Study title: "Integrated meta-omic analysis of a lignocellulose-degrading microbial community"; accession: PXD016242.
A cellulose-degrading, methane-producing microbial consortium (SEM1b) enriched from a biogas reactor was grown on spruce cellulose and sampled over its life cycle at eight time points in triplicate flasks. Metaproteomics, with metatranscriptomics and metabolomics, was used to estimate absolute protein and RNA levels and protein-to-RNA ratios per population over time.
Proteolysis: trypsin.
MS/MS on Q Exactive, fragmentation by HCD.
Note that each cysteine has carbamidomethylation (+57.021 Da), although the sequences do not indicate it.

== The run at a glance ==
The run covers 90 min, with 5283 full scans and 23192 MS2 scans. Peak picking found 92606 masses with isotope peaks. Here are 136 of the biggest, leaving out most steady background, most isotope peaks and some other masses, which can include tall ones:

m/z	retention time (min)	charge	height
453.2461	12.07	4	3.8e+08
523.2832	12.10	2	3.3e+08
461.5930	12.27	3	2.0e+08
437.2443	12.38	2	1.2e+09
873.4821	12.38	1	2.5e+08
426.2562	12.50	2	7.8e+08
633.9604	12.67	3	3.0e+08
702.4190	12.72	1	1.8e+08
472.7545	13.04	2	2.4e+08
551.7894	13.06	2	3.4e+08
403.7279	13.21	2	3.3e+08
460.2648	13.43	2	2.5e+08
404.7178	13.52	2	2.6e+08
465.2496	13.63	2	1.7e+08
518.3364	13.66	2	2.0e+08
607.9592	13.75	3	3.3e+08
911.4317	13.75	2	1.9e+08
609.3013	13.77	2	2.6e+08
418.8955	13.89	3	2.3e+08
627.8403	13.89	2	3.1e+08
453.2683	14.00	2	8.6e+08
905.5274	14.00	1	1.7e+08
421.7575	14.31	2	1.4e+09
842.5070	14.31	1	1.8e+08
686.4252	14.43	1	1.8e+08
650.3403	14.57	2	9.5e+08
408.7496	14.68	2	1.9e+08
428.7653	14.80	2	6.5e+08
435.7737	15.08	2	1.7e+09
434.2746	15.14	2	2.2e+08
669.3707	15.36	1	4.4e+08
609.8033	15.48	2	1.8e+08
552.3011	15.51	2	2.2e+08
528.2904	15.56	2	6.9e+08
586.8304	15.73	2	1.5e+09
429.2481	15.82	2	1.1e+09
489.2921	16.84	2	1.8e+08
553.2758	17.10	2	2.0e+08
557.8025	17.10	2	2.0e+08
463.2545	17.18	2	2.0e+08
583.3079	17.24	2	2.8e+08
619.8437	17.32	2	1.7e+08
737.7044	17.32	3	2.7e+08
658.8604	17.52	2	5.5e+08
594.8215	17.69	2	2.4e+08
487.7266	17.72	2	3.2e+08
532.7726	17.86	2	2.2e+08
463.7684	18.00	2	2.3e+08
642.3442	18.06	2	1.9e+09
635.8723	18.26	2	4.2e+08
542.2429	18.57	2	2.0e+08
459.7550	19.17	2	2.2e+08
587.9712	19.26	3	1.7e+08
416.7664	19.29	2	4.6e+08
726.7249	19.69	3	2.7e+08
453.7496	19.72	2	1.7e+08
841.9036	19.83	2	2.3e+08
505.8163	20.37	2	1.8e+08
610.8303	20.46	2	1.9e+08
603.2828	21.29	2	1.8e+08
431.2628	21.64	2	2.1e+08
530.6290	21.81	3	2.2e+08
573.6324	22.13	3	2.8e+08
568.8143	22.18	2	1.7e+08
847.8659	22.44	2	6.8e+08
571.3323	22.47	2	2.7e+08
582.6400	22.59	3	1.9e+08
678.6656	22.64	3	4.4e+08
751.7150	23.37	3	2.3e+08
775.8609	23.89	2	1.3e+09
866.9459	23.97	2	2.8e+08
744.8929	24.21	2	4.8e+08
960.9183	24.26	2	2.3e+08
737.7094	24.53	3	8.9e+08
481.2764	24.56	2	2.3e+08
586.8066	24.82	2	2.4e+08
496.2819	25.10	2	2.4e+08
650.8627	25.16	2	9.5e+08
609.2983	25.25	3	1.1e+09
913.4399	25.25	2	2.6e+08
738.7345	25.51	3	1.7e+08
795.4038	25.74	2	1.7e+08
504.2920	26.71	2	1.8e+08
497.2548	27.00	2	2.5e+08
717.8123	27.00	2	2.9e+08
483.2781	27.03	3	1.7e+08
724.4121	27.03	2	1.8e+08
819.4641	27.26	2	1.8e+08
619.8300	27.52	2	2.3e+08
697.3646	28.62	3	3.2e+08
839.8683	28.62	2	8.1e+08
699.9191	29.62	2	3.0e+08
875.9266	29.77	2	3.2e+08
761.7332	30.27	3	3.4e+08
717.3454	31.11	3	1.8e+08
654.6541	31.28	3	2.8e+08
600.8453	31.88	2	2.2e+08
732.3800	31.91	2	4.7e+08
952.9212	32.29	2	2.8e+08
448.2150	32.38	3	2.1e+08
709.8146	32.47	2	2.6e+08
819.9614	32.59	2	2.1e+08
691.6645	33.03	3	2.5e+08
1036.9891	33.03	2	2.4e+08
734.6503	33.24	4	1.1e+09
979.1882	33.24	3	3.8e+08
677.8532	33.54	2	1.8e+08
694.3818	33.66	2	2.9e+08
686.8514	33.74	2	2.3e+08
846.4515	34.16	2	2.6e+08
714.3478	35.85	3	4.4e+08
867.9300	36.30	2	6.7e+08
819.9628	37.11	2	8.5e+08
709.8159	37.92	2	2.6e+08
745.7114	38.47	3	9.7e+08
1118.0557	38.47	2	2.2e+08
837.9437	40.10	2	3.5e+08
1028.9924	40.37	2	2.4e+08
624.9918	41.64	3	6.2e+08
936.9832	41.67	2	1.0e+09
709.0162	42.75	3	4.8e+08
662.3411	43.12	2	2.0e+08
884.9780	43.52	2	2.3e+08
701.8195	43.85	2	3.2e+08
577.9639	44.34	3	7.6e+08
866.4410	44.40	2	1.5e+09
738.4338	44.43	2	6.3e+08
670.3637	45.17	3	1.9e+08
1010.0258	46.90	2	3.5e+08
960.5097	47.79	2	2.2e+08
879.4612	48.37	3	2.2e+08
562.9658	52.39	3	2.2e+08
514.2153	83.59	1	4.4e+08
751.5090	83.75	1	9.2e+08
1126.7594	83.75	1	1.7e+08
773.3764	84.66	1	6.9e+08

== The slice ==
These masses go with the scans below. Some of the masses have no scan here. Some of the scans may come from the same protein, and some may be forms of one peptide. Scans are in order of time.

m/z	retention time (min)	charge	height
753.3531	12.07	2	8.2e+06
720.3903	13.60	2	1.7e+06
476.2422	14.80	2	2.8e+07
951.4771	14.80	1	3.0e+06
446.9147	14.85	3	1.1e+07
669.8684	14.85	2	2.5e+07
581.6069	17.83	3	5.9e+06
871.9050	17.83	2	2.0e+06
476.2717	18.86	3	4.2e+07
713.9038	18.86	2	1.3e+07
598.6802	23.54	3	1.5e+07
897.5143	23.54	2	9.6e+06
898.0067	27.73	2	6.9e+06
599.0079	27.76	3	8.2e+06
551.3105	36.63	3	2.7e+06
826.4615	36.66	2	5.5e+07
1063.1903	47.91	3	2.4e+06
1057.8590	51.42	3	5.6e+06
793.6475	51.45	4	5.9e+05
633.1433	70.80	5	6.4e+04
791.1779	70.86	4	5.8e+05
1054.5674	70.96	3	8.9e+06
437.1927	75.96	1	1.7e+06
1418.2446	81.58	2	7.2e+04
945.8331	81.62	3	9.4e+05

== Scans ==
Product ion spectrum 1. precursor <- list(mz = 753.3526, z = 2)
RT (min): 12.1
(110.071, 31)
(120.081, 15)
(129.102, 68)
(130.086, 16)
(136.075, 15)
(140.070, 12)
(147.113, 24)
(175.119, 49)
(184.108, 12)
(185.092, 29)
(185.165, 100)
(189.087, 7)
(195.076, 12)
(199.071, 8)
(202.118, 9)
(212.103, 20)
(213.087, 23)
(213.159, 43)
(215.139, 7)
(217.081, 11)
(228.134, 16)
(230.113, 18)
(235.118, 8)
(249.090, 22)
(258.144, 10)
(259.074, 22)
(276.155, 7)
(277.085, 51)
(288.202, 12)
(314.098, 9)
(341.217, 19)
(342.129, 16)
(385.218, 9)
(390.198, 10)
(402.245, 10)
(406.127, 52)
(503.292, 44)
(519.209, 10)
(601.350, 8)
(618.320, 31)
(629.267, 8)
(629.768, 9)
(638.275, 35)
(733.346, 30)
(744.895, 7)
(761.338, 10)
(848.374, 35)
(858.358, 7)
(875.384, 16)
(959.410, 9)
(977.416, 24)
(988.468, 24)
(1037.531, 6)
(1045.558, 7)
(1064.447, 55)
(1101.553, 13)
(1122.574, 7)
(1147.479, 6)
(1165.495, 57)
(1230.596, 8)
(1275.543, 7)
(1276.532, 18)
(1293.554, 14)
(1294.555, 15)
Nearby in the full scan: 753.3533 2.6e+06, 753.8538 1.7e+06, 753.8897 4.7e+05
Fragment annotation: y1 175.119 | a2 185.165 | TS internal 189.087 | SE-H2O internal 199.071 | QT-CO internal 202.118 | QT-H2O internal 212.103 | b2 213.159 | SE internal 217.081 | VQ internal 228.134 | QT internal 230.113 | y2 288.202 | b3 341.217 | y3-NH3 385.218 | y3 402.245 | y4 503.292 | y5 618.320 | y11-H2O++ 638.275 | y6 733.346 | y7 848.374 | y8-H2O 959.410 | y8 977.416 | y9 1064.447 | y10-H2O 1147.479 | y10 1165.495 | y11-H2O 1275.543 | y11-NH3 1276.532 | y11 1293.554 | y11 isotope 1294.555
Putative peptide: LVQTSEDDDTNIR
Match probability: 0.90
Source protein: Methyl-coenzyme M reductase II subunit beta (mrtB, P21111, Methanothermobacter thermautotrophicus)

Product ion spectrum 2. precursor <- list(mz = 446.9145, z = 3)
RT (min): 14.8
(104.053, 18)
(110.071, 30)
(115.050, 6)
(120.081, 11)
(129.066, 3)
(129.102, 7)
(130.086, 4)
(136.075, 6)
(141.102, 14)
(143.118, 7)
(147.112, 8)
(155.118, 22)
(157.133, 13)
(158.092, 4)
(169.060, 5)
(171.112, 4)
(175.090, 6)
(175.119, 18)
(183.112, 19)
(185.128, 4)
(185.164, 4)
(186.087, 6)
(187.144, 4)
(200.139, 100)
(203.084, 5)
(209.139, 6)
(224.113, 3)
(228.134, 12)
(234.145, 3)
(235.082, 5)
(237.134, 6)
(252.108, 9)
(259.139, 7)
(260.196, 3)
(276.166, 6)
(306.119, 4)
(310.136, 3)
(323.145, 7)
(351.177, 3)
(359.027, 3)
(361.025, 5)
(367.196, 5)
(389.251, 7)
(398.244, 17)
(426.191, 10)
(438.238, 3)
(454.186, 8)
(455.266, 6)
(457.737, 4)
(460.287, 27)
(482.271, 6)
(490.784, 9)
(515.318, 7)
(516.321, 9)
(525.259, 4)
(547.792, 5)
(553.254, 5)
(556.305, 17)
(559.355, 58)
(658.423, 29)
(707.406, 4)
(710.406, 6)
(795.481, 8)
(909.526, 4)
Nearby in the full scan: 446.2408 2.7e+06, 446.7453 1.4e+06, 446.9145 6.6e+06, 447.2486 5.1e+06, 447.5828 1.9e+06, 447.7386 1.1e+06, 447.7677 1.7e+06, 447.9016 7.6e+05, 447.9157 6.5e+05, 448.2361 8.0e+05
Fragment annotation: imm. M 104.053 | imm. H 110.071 | VA-CO internal 143.118 | AI-CO internal 157.133 | y1-NH3 158.092 | VA internal 171.112 | MA-CO internal 175.090 | y1 175.119 | AI internal 185.128 | AN internal 186.087 | a2 200.139 | MA internal 203.084 | HV-CO internal 209.139 | NH-CO internal 224.113 | b2 228.134 | HV internal 237.134 | NH internal 252.108 | y2-NH3 259.139 | y2 276.166 | ANH internal 323.145 | NHV internal 351.177 | y3 389.251 | y7++ 398.244 | MANH internal 454.186 | y8++ 455.266 | y4 460.287 | y9-NH3++ 482.271 | y9++ 490.784 | y10-NH3++ 547.792 | y10++ 556.305 | y5 559.355 | y6 658.423 | y7 795.481 | y8 909.526
Putative peptide: NIMANHVVAITR
Match probability: 0.99
Source protein: Methyl-coenzyme M reductase II subunit beta (mrtB, P21111, Methanothermobacter thermautotrophicus)

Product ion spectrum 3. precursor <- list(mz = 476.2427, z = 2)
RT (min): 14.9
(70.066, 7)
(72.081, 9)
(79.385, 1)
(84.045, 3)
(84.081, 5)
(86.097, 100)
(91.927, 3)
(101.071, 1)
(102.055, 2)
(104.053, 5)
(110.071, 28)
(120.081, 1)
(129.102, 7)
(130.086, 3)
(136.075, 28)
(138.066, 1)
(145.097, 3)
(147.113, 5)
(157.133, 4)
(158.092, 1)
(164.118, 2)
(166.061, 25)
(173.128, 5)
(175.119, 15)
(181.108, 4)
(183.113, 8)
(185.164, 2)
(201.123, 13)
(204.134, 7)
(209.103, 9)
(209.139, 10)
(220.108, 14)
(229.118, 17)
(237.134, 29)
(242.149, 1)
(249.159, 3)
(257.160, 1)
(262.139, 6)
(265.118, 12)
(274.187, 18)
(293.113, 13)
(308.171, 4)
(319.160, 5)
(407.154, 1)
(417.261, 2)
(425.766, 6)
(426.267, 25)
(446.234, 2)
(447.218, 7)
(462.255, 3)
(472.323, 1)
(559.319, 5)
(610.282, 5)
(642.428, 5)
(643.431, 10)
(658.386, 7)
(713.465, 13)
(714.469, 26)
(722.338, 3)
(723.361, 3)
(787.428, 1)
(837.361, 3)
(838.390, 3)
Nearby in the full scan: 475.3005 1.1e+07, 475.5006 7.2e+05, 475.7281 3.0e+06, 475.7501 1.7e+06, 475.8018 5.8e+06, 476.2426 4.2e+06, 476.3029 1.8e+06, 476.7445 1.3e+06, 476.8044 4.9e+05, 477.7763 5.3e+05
Fragment annotation: imm. K-NH3 84.081 | imm. L/I 86.097 | y1-H2O 129.102 | y1-NH3 130.086 | imm. Y 136.075 | y1 147.113 | a2 201.123 | y2 204.134 | b2 229.118 | y3 319.160 | YGAD internal 407.154 | y5 447.218 | y6 610.282 | y7 723.361 | y8 838.390
Putative peptide: IDLYGADGK
Match probability: 0.99
Source protein: Methyl-coenzyme M reductase II subunit beta (mrtB, P21111, Methanothermobacter thermautotrophicus)
Probably mixed in: VHAGILAIR/2 at m/z 475.30, with y1 175.119 | b2 237.134 | b3 308.171 | y4 472.323 | y6 642.428 | y7 713.465

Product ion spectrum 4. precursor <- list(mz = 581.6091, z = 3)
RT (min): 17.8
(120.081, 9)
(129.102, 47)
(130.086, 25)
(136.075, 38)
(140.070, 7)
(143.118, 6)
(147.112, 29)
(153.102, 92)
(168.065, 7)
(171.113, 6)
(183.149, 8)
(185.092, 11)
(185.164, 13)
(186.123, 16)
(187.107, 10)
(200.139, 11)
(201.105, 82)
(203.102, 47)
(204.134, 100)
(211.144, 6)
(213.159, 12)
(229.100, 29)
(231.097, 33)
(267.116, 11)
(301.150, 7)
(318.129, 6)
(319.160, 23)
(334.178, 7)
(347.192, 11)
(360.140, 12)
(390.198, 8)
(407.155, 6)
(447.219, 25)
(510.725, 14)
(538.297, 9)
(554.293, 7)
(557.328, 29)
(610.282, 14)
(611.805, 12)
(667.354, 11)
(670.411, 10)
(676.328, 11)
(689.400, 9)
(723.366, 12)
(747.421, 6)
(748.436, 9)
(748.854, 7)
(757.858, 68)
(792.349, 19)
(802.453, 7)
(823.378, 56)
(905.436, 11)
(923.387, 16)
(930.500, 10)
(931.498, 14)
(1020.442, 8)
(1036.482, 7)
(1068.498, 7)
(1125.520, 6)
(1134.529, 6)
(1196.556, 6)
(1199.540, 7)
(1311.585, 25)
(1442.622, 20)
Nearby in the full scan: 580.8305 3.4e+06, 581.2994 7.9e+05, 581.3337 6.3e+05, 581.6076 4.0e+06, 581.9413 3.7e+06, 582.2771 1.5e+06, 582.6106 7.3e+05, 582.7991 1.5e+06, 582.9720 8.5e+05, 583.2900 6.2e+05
Compared with scan 3, the neutral mass is about 791.33 Da heavier. Shared peaks include that scan's y1, y2, y3, y5, y6 and y7. Moved by the same mass: that scan's b2 to 1020.442 (b8 here).
Fragment annotation: y1-H2O 129.102 | y1-NH3 130.086 | imm. Y 136.075 | y1 147.112 | y2-H2O 186.123 | y2-NH3 187.107 | a2 201.105 | y2 204.134 | b2 229.100 | y3-H2O 301.150 | y3 319.160 | LYG internal 334.178 | y4 390.198 | YGAD internal 407.155 | y5 447.219 | b8++ 510.725 | y10++ 554.293 | y6 610.282 | y11++ 611.805 | y12++ 676.328 | y7 723.366 | y13-H2O++ 748.854 | y13++ 757.858 | y14++ 823.378 | b8 1020.442
Putative peptide: PMYEDRIDLYGADGK
Match probability: 0.99
Source protein: Methyl-coenzyme M reductase II subunit beta (mrtB, P21111, Methanothermobacter thermautotrophicus)

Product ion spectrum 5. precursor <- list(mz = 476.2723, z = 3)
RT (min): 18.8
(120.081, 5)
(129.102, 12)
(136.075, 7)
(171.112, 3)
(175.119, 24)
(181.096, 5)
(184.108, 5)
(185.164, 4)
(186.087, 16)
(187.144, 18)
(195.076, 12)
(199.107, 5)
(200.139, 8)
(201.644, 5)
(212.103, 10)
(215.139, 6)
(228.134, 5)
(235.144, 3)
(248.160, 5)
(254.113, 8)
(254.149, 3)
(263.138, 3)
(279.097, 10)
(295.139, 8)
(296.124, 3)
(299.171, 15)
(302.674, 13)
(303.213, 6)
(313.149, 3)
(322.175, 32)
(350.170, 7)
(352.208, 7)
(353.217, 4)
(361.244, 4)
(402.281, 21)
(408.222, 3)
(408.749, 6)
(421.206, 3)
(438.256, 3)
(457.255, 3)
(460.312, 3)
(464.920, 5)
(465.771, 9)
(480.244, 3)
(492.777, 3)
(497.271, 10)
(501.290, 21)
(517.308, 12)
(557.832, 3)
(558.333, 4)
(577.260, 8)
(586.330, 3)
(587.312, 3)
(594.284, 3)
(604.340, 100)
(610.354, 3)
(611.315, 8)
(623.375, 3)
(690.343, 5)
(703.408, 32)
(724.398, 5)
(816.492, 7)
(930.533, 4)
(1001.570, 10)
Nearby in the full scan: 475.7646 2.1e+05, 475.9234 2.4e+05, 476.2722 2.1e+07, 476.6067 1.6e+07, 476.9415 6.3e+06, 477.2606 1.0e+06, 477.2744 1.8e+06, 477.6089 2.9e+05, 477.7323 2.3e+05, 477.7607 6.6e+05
Fragment annotation: PT-CO internal 171.112 | y1 175.119 | PT-H2O internal 181.096 | a2 184.108 | AN internal 186.087 | TI-CO internal 187.144 | b2-NH3 195.076 | PT internal 199.107 | NL-CO internal 200.139 | y3++ 201.644 | b2 212.103 | TI internal 215.139 | NL internal 228.134 | b3-H2O 295.139 | b3-NH3 296.124 | IAN internal 299.171 | y5++ 302.674 | y2 303.213 | b3 313.149 | y6++ 352.208 | y3 402.281 | b4-H2O 408.222 | y7++ 408.749 | y12+++ 438.256 | y8-NH3++ 457.255 | y8++ 465.771 | b5-NH3 480.244 | y9-NH3++ 492.777 | b5 497.271 | y9++ 501.290 | y4 517.308 | y10++ 557.832 | y10++ isotope 558.333 | y5-H2O 586.330 | y5-NH3 587.312 | b6-NH3 594.284 | y5 604.340 | PTIANL internal 610.354 | b6 611.315 | y6 703.408 | b7 724.398 | y7 816.492 | y8 930.533 | y9 1001.570
Putative peptide: NPTIANLVSDVKR
Match probability: 0.99
Source protein: Methyl-coenzyme M reductase II subunit beta (mrtB, P21111, Methanothermobacter thermautotrophicus)

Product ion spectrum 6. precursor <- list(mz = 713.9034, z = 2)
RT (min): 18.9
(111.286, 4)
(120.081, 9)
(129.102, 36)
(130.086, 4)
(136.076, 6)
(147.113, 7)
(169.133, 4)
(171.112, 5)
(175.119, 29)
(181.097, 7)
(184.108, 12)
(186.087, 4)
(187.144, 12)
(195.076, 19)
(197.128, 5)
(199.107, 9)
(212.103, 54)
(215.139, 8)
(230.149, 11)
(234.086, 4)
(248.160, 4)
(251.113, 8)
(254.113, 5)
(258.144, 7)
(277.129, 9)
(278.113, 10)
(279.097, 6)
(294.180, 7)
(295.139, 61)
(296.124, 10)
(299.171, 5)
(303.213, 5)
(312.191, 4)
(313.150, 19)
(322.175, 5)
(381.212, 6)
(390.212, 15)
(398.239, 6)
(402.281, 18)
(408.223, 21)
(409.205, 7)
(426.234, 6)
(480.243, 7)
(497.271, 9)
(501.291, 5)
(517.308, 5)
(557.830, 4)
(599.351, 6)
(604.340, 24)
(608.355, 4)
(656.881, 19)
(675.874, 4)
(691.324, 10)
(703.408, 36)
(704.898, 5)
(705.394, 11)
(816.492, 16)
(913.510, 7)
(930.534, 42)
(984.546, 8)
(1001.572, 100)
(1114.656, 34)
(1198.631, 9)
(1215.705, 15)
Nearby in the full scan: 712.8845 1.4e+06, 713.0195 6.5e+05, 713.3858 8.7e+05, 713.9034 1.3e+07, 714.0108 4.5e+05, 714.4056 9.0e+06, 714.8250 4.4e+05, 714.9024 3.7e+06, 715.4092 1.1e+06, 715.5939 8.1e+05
The same neutral mass as scan 5, at another charge and at about the same time. The peaks in common include that scan's y4, y5, y6, y7, y8, y9, y9++ and y10++.
Fragment annotation: PT-CO internal 171.112 | y1 175.119 | PT-H2O internal 181.097 | a2 184.108 | AN internal 186.087 | TI-CO internal 187.144 | b2-NH3 195.076 | TI-H2O internal 197.128 | PT internal 199.107 | b2 212.103 | TI internal 215.139 | PTI-H2O internal 294.180 | b3-H2O 295.139 | b3-NH3 296.124 | IAN internal 299.171 | y2 303.213 | PTI internal 312.191 | b3 313.150 | a4 398.239 | y3 402.281 | b4-H2O 408.223 | b4-NH3 409.205 | b4 426.234 | b5-NH3 480.243 | b5 497.271 | y9++ 501.291 | y4 517.308 | y10++ 557.830 | y11-H2O++ 599.351 | y5 604.340 | y11++ 608.355 | y12++ 656.881 | y6 703.408 | precursor-H2O++ 704.898 | precursor-NH3++ 705.394 | y7 816.492 | y8-NH3 913.510 | y8 930.534 | y9-NH3 984.546 | y9 1001.572 | y10 1114.656 | y11 1215.705
Putative peptide: NPTIANLVSDVKR
Match probability: 0.99
Source protein: Methyl-coenzyme M reductase II subunit beta (mrtB, P21111, Methanothermobacter thermautotrophicus)

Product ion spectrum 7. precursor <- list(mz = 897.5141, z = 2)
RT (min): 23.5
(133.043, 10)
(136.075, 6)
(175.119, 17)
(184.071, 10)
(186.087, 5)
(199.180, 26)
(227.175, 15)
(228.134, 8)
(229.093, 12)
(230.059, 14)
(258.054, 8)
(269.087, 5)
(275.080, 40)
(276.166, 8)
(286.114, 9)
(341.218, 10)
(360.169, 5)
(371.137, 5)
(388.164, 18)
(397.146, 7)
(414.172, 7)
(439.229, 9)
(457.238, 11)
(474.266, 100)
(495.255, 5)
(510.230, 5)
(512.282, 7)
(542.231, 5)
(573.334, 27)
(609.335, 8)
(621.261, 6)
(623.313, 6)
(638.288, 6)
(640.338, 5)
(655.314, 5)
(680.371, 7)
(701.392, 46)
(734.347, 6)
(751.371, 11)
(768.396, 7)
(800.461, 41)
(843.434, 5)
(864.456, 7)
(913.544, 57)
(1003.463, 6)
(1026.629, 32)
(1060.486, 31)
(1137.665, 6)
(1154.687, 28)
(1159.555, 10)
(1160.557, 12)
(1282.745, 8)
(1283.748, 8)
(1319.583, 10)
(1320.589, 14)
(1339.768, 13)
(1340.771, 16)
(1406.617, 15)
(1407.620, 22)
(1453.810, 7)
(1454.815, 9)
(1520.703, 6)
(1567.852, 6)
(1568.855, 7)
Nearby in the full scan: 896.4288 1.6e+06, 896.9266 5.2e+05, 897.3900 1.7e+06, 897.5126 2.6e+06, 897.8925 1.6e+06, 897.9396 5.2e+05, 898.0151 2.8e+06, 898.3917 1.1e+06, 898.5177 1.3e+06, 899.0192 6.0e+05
Fragment annotation: y1 175.119 | GQ internal 186.087 | a2 199.180 | b2 227.175 | IN internal 228.134 | NN internal 229.093 | y2 276.166 | NNG internal 286.114 | b3 341.218 | NNGQ internal 414.172 | y4-NH3 457.238 | y4 474.266 | b5-NH3 495.255 | b5 512.282 | y5 573.334 | b6-NH3 623.313 | b6 640.338 | y6 701.392 | b7-NH3 751.371 | b7 768.396 | y7 800.461 | b8-NH3 864.456 | y8 913.544 | y9 1026.629 | y10-NH3 1137.665 | y10 1154.687 | y11 1282.745 | y11 isotope 1283.748 | y12 1339.768 | y12 isotope 1340.771 | y13 1453.810 | y13 isotope 1454.815 | y14 1567.852 | y14 isotope 1568.855
Putative peptide: LINNGQQILVQVPTTR
Match probability: 0.99
Source protein: Methyl-coenzyme M reductase II subunit beta (mrtB, P21111, Methanothermobacter thermautotrophicus)
Probably mixed in: CNLSCVGCYAGLYTR/2 at m/z 897.39, with b2 275.080 | b3 388.164 | y3 439.229 | y5 609.335 | y6 680.371 | y7 843.434 | y8 1003.463 | y9 1060.486 | y10 1159.555 | y11 1319.583 | y12 1406.617

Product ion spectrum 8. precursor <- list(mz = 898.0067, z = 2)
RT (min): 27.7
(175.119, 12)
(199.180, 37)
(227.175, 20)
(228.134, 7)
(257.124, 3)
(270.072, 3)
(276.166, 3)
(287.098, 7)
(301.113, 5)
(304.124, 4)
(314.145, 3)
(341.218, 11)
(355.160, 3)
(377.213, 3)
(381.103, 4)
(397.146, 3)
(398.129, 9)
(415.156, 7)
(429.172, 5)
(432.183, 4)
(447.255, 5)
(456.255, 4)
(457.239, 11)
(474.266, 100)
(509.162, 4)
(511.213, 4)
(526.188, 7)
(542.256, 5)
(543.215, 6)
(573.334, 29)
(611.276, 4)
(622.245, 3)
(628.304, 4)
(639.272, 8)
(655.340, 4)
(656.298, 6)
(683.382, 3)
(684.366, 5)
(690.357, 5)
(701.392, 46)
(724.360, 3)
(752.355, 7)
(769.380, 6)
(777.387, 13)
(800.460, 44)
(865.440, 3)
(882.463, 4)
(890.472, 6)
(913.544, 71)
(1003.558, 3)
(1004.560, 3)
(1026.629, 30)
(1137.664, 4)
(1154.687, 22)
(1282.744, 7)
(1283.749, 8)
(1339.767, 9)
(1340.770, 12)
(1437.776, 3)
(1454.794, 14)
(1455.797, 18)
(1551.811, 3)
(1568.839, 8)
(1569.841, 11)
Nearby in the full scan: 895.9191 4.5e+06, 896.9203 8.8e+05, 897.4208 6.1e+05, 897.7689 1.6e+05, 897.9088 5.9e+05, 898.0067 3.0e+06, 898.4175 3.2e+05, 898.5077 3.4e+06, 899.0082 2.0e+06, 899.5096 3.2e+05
Against scan 7, this peptide measures about 0.99 Da heavier. The peaks in common include scan 7's y5, y6, y7, y8, y9, y10, y11 and y12. Moved by the same mass: that scan's b7 to 769.380, y13 to 1454.794, y14 to 1568.839.
Fragment annotation: y1 175.119 | a2 199.180 | b2 227.175 | IN internal 228.134 | QQ internal 257.124 | y2 276.166 | NN[Deamidated]G internal 287.098 | N[Deamidated]GQ internal 301.113 | GQQ internal 314.145 | b3 341.218 | y3 377.213 | NN[Deamidated]GQ internal 415.156 | N[Deamidated]GQQ internal 429.172 | y4-H2O 456.255 | y4-NH3 457.239 | y4 474.266 | y5 573.334 | y6-H2O 683.382 | y6-NH3 684.366 | y6 701.392 | b7-NH3 752.355 | b7 769.380 | y7 800.460 | b8-NH3 865.440 | b8 882.463 | y8 913.544 | y9 1026.629 | y10-NH3 1137.664 | y10 1154.687 | y11 1282.744 | y11 isotope 1283.749 | y12 1339.767 | y12 isotope 1340.770 | y13-NH3 1437.776 | y13 1454.794 | y13 isotope 1455.797 | y14-NH3 1551.811 | y14 1568.839 | y14 isotope 1569.841
Putative peptide: LINN[Deamidated]GQQILVQVPTTR
Match probability: 0.98
Source protein: Methyl-coenzyme M reductase II subunit beta (mrtB, P21111, Methanothermobacter thermautotrophicus)

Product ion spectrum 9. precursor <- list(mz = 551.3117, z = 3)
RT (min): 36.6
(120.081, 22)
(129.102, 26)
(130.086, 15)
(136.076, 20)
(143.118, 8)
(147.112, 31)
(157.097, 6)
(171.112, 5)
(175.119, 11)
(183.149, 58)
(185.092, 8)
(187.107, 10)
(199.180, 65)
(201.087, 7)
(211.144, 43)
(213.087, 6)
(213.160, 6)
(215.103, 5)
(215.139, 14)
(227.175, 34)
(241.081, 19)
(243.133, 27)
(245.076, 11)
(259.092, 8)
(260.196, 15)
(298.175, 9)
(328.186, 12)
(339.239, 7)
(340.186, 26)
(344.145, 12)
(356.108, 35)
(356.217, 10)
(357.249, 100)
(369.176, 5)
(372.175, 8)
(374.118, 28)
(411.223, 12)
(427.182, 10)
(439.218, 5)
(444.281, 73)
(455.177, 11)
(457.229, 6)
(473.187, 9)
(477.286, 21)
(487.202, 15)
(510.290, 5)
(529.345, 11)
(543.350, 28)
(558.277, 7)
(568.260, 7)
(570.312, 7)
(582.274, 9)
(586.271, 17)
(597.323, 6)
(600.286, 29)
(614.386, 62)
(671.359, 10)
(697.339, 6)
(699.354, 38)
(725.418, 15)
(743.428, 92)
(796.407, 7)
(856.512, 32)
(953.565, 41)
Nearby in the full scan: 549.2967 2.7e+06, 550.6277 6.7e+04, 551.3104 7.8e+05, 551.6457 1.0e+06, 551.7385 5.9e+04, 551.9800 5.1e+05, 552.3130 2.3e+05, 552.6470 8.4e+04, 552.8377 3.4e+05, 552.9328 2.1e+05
Fragment annotation: y1-H2O 129.102 | y1-NH3 130.086 | AV-CO internal 143.118 | y1 147.112 | SP-CO internal 157.097 | AV internal 171.112 | PL-CO internal 183.149 | SP internal 185.092 | VS internal 187.107 | a2 199.180 | EA internal 201.087 | PL internal 211.144 | DV internal 215.103 | LE-CO internal 215.139 | b2 227.175 | EE-H2O internal 241.081 | LE internal 243.133 | ED internal 245.076 | EE internal 259.092 | y2 260.196 | SPL internal 298.175 | y3-H2O 339.239 | PLE internal 340.186 | EDV internal 344.145 | EED-H2O internal 356.108 | b3 356.217 | y3 357.249 | LEE internal 372.175 | EED internal 374.118 | PLEA internal 411.223 | y4 444.281 | EEDV internal 473.187 | y9++ 477.286 | LEED internal 487.202 | PLEAV internal 510.290 | y5 543.350 | b5-H2O 582.274 | PLEAVS internal 597.323 | b5 600.286 | y6 614.386 | a6 671.359 | b6 699.354 | y7-H2O 725.418 | y7 743.428 | b7 796.407 | y8 856.512 | y9 953.565
Putative peptide: LLEEDVPLEAVSPLK
Match probability: 0.99
Source protein: Methyl-coenzyme M reductase II subunit beta (mrtB, P21111, Methanothermobacter thermautotrophicus)

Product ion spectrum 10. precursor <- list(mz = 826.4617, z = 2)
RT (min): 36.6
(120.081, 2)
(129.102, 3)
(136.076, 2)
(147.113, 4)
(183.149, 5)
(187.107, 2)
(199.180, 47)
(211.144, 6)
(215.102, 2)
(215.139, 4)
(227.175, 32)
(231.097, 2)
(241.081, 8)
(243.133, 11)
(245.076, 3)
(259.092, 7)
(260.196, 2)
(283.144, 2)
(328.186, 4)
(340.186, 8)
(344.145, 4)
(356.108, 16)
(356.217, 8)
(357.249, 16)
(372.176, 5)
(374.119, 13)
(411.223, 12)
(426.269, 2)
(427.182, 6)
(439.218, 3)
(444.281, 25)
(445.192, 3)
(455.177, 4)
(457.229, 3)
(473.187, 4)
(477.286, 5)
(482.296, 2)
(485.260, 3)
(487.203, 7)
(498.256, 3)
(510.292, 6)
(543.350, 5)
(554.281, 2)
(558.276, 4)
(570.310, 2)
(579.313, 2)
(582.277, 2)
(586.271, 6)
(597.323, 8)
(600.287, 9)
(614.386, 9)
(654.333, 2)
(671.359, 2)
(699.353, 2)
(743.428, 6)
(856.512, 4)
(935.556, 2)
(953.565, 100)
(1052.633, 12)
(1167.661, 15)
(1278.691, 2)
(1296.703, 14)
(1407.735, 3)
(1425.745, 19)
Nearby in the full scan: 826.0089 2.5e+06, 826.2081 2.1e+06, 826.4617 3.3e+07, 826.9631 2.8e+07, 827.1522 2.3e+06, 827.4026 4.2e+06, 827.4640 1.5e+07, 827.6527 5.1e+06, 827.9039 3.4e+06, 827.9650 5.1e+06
Same neutral mass as scan 9, at another charge and at about the same time. The peaks in common include scan 9's y3, y4, y5, y6, y7, y8, y9 and y9++.
Fragment annotation: y1-H2O 129.102 | y1 147.113 | PL-CO internal 183.149 | VS internal 187.107 | a2 199.180 | PL internal 211.144 | DV internal 215.102 | LE-CO internal 215.139 | b2 227.175 | EE-CO internal 231.097 | EE-H2O internal 241.081 | LE internal 243.133 | ED internal 245.076 | EE internal 259.092 | y2 260.196 | PLE internal 340.186 | EDV internal 344.145 | EED-H2O internal 356.108 | b3 356.217 | y3 357.249 | LEE internal 372.176 | EED internal 374.119 | PLEA internal 411.223 | y4-H2O 426.269 | y4 444.281 | EEDV internal 473.187 | y9++ 477.286 | b4 485.260 | LEED internal 487.203 | PLEAV internal 510.292 | y5 543.350 | b5-H2O 582.277 | PLEAVS internal 597.323 | b5 600.287 | y6 614.386 | a6 671.359 | b6 699.353 | y7 743.428 | y8 856.512 | y9-H2O 935.556 | y9 953.565 | y10 1052.633 | y11 1167.661 | y12-H2O 1278.691 | y12 1296.703 | y13-H2O 1407.735 | y13 1425.745
Putative peptide: LLEEDVPLEAVSPLK
Match probability: 0.99
Source protein: Methyl-coenzyme M reductase II subunit beta (mrtB, P21111, Methanothermobacter thermautotrophicus)

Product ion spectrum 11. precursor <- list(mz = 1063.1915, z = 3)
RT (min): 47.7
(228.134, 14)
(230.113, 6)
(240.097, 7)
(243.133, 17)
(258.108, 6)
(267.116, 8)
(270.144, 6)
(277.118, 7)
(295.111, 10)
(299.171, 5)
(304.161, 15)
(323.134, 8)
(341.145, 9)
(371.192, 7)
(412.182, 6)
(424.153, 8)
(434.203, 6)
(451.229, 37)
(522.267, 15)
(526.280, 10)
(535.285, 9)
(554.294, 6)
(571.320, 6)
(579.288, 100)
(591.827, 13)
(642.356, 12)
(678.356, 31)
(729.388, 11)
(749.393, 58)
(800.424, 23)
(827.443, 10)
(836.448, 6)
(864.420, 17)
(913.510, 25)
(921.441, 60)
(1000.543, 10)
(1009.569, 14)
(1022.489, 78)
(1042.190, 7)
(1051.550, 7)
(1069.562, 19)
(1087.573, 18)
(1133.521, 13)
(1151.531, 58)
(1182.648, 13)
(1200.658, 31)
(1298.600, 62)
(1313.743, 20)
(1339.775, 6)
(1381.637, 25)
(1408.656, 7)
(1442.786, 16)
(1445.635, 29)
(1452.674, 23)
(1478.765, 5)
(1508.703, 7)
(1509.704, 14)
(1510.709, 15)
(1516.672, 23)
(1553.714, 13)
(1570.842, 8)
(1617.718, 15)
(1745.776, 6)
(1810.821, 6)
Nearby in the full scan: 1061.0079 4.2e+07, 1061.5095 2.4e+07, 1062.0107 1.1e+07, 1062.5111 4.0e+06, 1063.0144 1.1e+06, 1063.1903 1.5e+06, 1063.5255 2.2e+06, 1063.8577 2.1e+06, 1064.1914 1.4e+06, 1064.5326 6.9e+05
Fragment annotation: LN internal 228.134 | QT internal 230.113 | EQ-H2O internal 240.097 | LE internal 243.133 | EQ internal 258.108 | M[Oxidation]F-CO internal 267.116 | FE internal 277.118 | M[Oxidation]F internal 295.111 | LNA internal 299.171 | y2 304.161 | LEQ internal 371.192 | M[Oxidation]FE internal 424.153 | y3-NH3 434.203 | y3 451.229 | y4 522.267 | b11-H2O++ 535.285 | b5-NH3 554.294 | b5 571.320 | y5 579.288 | b12-H2O++ 591.827 | b6 642.356 | y6 678.356 | b7 729.388 | y7 749.393 | b8 800.424 | b16-H2O++ 827.443 | b16++ 836.448 | y8 864.420 | b9 913.510 | y9 921.441 | b10 1000.543 | y10 1022.489 | b11-H2O 1069.562 | b11 1087.573 | y11-H2O 1133.521 | y11 1151.531 | b12-H2O 1182.648 | b12 1200.658 | y12 1298.600 | b13 1313.743 | y13-CH4SO 1381.637 | b14 1442.786 | y13 1445.635 | y14-CH4SO 1452.674 | y14 1516.672 | y15-CH4SO 1553.714 | b15 1570.842 | y15 1617.718 | y16 1745.776 | y17-CH4SO 1810.821
Putative peptide: KNTLNASALSSILEQTAM[Oxidation]FETGDAVGAFER
Match probability: 0.99
Source protein: Methyl-coenzyme M reductase II subunit beta (mrtB, P21111, Methanothermobacter thermautotrophicus)

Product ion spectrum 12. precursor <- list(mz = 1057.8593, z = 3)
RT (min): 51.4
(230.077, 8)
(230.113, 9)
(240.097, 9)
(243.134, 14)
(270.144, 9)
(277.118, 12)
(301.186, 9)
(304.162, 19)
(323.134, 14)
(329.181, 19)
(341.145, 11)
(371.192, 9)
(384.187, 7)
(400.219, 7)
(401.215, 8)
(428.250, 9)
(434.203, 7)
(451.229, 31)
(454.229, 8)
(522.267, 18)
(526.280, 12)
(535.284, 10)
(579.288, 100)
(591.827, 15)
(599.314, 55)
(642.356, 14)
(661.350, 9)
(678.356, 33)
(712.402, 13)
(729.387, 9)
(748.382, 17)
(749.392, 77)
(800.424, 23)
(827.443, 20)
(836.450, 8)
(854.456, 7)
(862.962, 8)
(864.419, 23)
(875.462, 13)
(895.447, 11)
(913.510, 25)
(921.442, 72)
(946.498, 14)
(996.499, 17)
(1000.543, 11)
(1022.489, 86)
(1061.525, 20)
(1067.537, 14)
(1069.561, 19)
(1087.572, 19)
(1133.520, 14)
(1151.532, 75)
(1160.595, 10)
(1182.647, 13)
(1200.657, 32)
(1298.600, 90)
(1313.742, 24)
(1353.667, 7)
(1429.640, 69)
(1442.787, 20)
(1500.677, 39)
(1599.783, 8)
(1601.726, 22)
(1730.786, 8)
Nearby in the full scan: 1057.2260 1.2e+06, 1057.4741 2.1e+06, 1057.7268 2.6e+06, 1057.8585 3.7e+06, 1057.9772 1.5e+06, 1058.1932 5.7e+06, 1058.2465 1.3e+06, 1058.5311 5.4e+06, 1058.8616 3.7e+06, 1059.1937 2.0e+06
Relative to scan 11, the neutral mass is about 16.00 Da lighter. The peaks in common include that scan's y5, y6, y7, y8, y9, y10, y11 and y12. Moved by the same mass: scan 11's y13 to 1429.640, y14 to 1500.677, y15 to 1601.726.
Fragment annotation: QT internal 230.113 | LE internal 243.134 | FE internal 277.118 | y2 304.162 | NTL internal 329.181 | LEQ internal 371.192 | TLNA internal 400.219 | y3-NH3 434.203 | y3 451.229 | y4 522.267 | b11-H2O++ 535.284 | y5 579.288 | b12-H2O++ 591.827 | b6 642.356 | y6 678.356 | b7 729.387 | y7 749.392 | b8 800.424 | b16-H2O++ 827.443 | b16++ 836.450 | b17-H2O++ 862.962 | y8 864.419 | b9 913.510 | y9 921.442 | b10 1000.543 | y10 1022.489 | b11-H2O 1069.561 | b11 1087.572 | y11-H2O 1133.520 | y11 1151.532 | b12-H2O 1182.647 | b12 1200.657 | y12 1298.600 | b13 1313.742 | y13 1429.640 | b14 1442.787 | y14 1500.677 | y15 1601.726
Putative peptide: KNTLNASALSSILEQTAMFETGDAVGAFER
Match probability: 0.99
Source protein: Methyl-coenzyme M reductase II subunit beta (mrtB, P21111, Methanothermobacter thermautotrophicus)

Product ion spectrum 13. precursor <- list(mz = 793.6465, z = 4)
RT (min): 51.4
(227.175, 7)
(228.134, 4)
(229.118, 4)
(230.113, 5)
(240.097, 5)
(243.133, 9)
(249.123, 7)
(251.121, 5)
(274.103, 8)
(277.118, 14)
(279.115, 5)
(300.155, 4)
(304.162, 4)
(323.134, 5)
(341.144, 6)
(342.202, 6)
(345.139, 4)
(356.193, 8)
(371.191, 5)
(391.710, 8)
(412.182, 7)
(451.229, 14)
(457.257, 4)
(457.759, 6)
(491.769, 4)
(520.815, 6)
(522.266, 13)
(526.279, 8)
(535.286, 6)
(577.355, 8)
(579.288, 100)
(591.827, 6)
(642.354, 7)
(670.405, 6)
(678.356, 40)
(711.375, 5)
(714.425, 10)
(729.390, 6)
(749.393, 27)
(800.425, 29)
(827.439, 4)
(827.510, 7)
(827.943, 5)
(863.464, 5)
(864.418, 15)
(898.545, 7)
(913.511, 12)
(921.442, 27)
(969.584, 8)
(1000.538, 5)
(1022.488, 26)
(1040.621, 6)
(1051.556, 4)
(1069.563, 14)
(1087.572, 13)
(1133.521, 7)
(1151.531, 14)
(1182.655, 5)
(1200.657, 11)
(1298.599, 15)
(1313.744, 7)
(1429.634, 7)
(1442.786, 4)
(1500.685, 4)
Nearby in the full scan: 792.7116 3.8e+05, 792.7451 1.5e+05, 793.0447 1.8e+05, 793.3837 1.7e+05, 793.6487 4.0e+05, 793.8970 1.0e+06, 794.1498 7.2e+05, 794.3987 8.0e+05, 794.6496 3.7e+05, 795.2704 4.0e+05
Same neutral mass as scan 12, at another charge and at about the same time. Shared peaks include that scan's y7, y8, y9, y10, y11, y12, y13 and y14.
Fragment annotation: IL internal 227.175 | LN internal 228.134 | QT internal 230.113 | LE internal 243.133 | FE-CO internal 249.123 | MF-CO internal 251.121 | TGD internal 274.103 | FE internal 277.118 | MF internal 279.115 | y2 304.162 | TGDA internal 345.139 | b7-H2O++ 356.193 | LEQ internal 371.191 | b8-H2O++ 391.710 | y3 451.229 | b9++ 457.257 | b10-H2O++ 491.769 | y4 522.266 | b11-H2O++ 535.286 | y5 579.288 | b12-H2O++ 591.827 | b6 642.354 | y6 678.356 | b7-H2O 711.375 | b7 729.390 | y7 749.393 | b8 800.425 | b16-H2O++ 827.439 | b16-H2O++ isotope 827.943 | y8 864.418 | b9 913.511 | y9 921.442 | b10 1000.538 | y10 1022.488 | b11-H2O 1069.563 | b11 1087.572 | y11-H2O 1133.521 | y11 1151.531 | b12-H2O 1182.655 | b12 1200.657 | y12 1298.599 | b13 1313.744 | y13 1429.634 | b14 1442.786 | y14 1500.685
Putative peptide: KNTLNASALSSILEQTAMFETGDAVGAFER
Match probability: 0.99
Source protein: Methyl-coenzyme M reductase II subunit beta (mrtB, P21111, Methanothermobacter thermautotrophicus)

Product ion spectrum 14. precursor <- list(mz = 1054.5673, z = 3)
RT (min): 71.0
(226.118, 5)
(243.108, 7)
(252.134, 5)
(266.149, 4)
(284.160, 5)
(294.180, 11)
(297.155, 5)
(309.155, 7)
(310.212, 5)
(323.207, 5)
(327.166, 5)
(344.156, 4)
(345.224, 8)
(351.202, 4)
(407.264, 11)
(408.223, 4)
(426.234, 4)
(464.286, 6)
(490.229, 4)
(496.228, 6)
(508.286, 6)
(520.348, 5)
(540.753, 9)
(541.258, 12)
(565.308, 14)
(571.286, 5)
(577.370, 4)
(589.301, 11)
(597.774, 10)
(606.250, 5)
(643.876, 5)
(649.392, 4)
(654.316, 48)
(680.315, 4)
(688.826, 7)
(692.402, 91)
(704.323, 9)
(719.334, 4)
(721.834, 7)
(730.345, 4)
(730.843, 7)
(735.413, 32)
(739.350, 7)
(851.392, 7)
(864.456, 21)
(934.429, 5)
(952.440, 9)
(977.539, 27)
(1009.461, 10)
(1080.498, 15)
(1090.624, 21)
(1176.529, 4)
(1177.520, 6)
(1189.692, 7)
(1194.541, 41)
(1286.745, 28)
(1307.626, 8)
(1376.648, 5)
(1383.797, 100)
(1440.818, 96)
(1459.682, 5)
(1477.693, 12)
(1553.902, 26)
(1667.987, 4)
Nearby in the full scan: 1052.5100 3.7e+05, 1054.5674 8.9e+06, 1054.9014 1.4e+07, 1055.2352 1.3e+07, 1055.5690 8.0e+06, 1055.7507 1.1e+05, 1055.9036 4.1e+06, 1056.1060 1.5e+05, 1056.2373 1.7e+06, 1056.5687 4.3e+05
Fragment annotation: PQ internal 226.118 | GAN internal 243.108 | GPP internal 252.134 | PPV internal 294.180 | PQT-H2O internal 309.155 | PVL internal 310.212 | PQT internal 327.166 | TGAN internal 344.156 | y3 345.224 | GPPV internal 351.202 | PPVL internal 407.264 | PQTV internal 426.234 | b4 490.229 | y4 508.286 | PPVLL internal 520.348 | PQTVD internal 541.258 | y5 565.308 | b5-H2O 571.286 | b5 589.301 | y12++ 643.876 | PPVLLE internal 649.392 | y13++ 692.402 | b6 704.323 | y7 735.413 | b7 851.392 | y8 864.456 | b8-H2O 934.429 | b8 952.440 | y9 977.539 | b9 1009.461 | b10 1080.498 | y10 1090.624 | b11-H2O 1176.529 | b11-NH3 1177.520 | y11 1189.692 | b11 1194.541 | y12 1286.745 | b12 1307.626 | b13-H2O 1376.648 | y13 1383.797 | y14 1440.818 | b14-H2O 1477.693 | y15 1553.902
Putative peptide: YPQTVDFTGANLSTLLGPPVLLEGLGYGLR
Match probability: 0.95
Source protein: Methyl-coenzyme M reductase II subunit beta (mrtB, P21111, Methanothermobacter thermautotrophicus)

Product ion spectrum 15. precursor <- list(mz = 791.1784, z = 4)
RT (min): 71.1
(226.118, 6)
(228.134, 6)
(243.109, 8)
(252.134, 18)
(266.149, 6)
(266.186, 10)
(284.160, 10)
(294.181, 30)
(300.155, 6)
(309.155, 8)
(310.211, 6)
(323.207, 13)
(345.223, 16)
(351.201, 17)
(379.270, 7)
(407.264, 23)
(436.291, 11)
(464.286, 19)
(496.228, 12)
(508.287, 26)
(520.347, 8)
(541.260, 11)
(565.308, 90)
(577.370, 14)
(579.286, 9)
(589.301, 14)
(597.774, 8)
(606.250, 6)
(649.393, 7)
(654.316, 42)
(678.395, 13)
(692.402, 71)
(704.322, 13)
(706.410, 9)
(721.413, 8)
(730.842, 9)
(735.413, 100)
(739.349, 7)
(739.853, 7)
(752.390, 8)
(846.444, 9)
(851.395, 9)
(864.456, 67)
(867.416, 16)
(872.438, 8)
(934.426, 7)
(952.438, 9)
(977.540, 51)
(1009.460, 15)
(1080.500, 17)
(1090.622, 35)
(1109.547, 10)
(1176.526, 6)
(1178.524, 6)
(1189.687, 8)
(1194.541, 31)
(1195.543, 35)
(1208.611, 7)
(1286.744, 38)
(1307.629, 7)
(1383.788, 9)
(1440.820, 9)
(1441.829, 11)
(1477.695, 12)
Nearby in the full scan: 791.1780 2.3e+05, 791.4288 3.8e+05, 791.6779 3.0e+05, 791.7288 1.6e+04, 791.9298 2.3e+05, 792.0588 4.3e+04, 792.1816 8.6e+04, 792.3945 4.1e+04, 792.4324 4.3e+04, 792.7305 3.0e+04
Same neutral mass as scan 14, at another charge and at about the same time. Shared peaks include that scan's y8, y9, y10, y11, y12, y13, y13++ and y14.
Fragment annotation: PQ internal 226.118 | NL internal 228.134 | GAN internal 243.109 | GPP internal 252.134 | PPV internal 294.181 | LEG internal 300.155 | PVL internal 310.211 | y3 345.223 | GPPV internal 351.201 | PPVL internal 407.264 | y4 508.287 | PPVLL internal 520.347 | PQTVD internal 541.260 | y5 565.308 | b5 589.301 | PPVLLE internal 649.393 | y6 678.395 | y13++ 692.402 | b6 704.322 | y7 735.413 | y8-H2O 846.444 | b7 851.395 | y8 864.456 | b8-H2O 934.426 | b8 952.438 | y9 977.540 | b9 1009.460 | b10 1080.500 | y10 1090.622 | b11-H2O 1176.526 | y11 1189.687 | b11 1194.541 | b11 isotope 1195.543 | y12 1286.744 | b12 1307.629 | y13 1383.788 | y14 1440.820 | y14 isotope 1441.829 | b14-H2O 1477.695
Putative peptide: YPQTVDFTGANLSTLLGPPVLLEGLGYGLR
Match probability: 0.98
Source protein: Methyl-coenzyme M reductase II subunit beta (mrtB, P21111, Methanothermobacter thermautotrophicus)

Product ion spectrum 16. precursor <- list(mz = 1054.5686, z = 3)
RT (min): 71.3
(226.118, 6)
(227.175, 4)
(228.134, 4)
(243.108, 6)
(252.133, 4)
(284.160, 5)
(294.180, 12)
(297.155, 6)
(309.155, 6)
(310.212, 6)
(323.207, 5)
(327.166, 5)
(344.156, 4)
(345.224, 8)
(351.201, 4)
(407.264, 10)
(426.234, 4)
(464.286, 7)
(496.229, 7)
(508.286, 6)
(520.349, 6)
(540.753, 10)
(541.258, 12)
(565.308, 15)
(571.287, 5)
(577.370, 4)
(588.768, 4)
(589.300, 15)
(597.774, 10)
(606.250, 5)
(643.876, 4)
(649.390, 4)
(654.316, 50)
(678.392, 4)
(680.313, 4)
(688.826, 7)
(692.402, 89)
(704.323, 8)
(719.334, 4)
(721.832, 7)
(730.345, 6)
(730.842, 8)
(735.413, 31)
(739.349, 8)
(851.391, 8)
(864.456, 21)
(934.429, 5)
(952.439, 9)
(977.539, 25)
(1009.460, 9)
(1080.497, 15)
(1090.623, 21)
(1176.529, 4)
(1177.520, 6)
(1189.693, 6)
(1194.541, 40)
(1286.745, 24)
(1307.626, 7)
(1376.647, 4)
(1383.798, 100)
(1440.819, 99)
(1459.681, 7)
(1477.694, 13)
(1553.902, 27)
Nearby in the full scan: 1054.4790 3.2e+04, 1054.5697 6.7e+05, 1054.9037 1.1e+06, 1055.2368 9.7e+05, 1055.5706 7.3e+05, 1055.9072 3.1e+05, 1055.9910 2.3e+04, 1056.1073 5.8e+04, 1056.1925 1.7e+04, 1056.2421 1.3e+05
Same neutral mass as scan 15, at another charge and at about the same time. The peaks in common include that scan's y8, y9, y10, y11, y12, y13, y13++ and y14.
Fragment annotation: PQ internal 226.118 | LL internal 227.175 | NL internal 228.134 | GAN internal 243.108 | GPP internal 252.133 | PPV internal 294.180 | PQT-H2O internal 309.155 | PVL internal 310.212 | PQT internal 327.166 | TGAN internal 344.156 | y3 345.224 | GPPV internal 351.201 | PPVL internal 407.264 | PQTV internal 426.234 | y4 508.286 | PPVLL internal 520.349 | PQTVD internal 541.258 | y5 565.308 | b5-H2O 571.287 | b5 589.300 | y12++ 643.876 | PPVLLE internal 649.390 | y6 678.392 | y13++ 692.402 | b6 704.323 | y7 735.413 | b7 851.391 | y8 864.456 | b8-H2O 934.429 | b8 952.439 | y9 977.539 | b9 1009.460 | b10 1080.497 | y10 1090.623 | b11-H2O 1176.529 | b11-NH3 1177.520 | y11 1189.693 | b11 1194.541 | y12 1286.745 | b12 1307.626 | b13-H2O 1376.647 | y13 1383.798 | y14 1440.819 | b14-H2O 1477.694 | y15 1553.902
Putative peptide: YPQTVDFTGANLSTLLGPPVLLEGLGYGLR
Match probability: 0.95
Alternative assignments: PYQTVDFTGANLSTLLGPPVLLEGLGYGLR (0.05)
Two adjacent residues could be the other way round.
Source protein: Methyl-coenzyme M reductase II subunit beta (mrtB, P21111, Methanothermobacter thermautotrophicus)

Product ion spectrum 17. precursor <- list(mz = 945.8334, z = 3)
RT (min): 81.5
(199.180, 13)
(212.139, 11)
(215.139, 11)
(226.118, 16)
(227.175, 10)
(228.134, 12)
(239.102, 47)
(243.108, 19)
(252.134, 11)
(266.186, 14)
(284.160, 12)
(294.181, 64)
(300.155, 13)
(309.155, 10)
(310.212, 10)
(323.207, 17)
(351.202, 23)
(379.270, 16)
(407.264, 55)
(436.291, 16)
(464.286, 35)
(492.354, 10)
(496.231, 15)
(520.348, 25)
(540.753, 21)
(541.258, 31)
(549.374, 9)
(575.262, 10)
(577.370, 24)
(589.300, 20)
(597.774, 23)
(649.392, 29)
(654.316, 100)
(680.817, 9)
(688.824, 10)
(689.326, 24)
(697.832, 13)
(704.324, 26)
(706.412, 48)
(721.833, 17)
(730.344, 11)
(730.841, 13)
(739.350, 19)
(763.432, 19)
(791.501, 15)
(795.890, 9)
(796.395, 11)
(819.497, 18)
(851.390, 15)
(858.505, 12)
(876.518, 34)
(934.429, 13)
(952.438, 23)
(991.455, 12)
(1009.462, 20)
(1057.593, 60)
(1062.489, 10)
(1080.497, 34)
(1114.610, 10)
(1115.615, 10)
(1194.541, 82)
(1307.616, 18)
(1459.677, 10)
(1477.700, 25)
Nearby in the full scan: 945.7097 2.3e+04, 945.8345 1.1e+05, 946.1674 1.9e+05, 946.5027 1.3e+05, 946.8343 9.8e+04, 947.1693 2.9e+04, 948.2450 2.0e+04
Compared with scan 14, the neutral mass is about 326.20 Da lighter. Recurring here: scan 14's b5, b6, b7, b8, b9, b10, b11 and b12. Moved by the same mass: that scan's y5 to 239.102 (y2 here), y13 to 1057.593 (y10 here), y14 to 1114.610 (y11 here).
Fragment annotation: GLG internal 228.134 | y2 239.102 | GAN internal 243.108 | GPP internal 252.134 | PPV internal 294.181 | LEG internal 300.155 | PVL internal 310.212 | GPPV internal 351.202 | PPVL internal 407.264 | PPVLL internal 520.348 | PQTVD internal 541.258 | b5 589.300 | PPVLLE internal 649.392 | b6 704.324 | b7 851.390 | b8-H2O 934.429 | b8 952.438 | b9-H2O 991.455 | b9 1009.462 | y10 1057.593 | b10-H2O 1062.489 | b10 1080.497 | y11 1114.610 | y11 isotope 1115.615 | b11 1194.541 | b12 1307.616 | b14-H2O 1477.700
Putative peptide: YPQTVDFTGANLSTLLGPPVLLEGLGY
Match probability: 0.90
Source protein: Methyl-coenzyme M reductase II subunit beta (mrtB, P21111, Methanothermobacter thermautotrophicus)

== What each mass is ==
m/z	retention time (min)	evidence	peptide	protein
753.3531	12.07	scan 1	LVQTSEDDDTNIR	mrtB
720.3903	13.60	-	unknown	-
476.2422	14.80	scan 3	IDLYGADGK	mrtB
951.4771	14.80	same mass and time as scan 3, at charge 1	IDLYGADGK	mrtB
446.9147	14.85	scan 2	NIMANHVVAITR	mrtB
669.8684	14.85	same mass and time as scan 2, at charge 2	NIMANHVVAITR	mrtB
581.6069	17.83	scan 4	PMYEDRIDLYGADGK	mrtB
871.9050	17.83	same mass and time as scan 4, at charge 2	PMYEDRIDLYGADGK	mrtB
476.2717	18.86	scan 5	NPTIANLVSDVKR	mrtB
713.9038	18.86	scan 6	NPTIANLVSDVKR	mrtB
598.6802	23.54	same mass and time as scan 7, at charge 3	LINNGQQILVQVPTTR	mrtB
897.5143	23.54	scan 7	LINNGQQILVQVPTTR	mrtB
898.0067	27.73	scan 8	LINN[Deamidated]GQQILVQVPTTR	mrtB
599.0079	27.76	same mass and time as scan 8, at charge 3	LINN[Deamidated]GQQILVQVPTTR	mrtB
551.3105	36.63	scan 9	LLEEDVPLEAVSPLK	mrtB
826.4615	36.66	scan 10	LLEEDVPLEAVSPLK	mrtB
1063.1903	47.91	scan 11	KNTLNASALSSILEQTAM[Oxidation]FETGDAVGAFER	mrtB
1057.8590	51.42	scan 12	KNTLNASALSSILEQTAMFETGDAVGAFER	mrtB
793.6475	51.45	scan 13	KNTLNASALSSILEQTAMFETGDAVGAFER	mrtB
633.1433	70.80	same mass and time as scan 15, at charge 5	YPQTVDFTGANLSTLLGPPVLLEGLGYGLR	mrtB
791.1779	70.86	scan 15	YPQTVDFTGANLSTLLGPPVLLEGLGYGLR	mrtB
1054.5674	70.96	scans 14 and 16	YPQTVDFTGANLSTLLGPPVLLEGLGYGLR	mrtB
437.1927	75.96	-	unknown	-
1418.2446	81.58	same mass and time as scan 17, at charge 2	YPQTVDFTGANLSTLLGPPVLLEGLGY	mrtB
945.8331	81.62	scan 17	YPQTVDFTGANLSTLLGPPVLLEGLGY	mrtB

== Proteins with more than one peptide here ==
- Scans 1, 2, 3, 4, 5, 6, 7, 8, 9, 10, 11, 12, 13, 14, 15, 16 and 17: 10 peptides of Methyl-coenzyme M reductase II subunit beta (mrtB, P21111, Methanothermobacter thermautotrophicus). These scans cover residues 2-44, 92-120 and 164-235 of its 443 residues.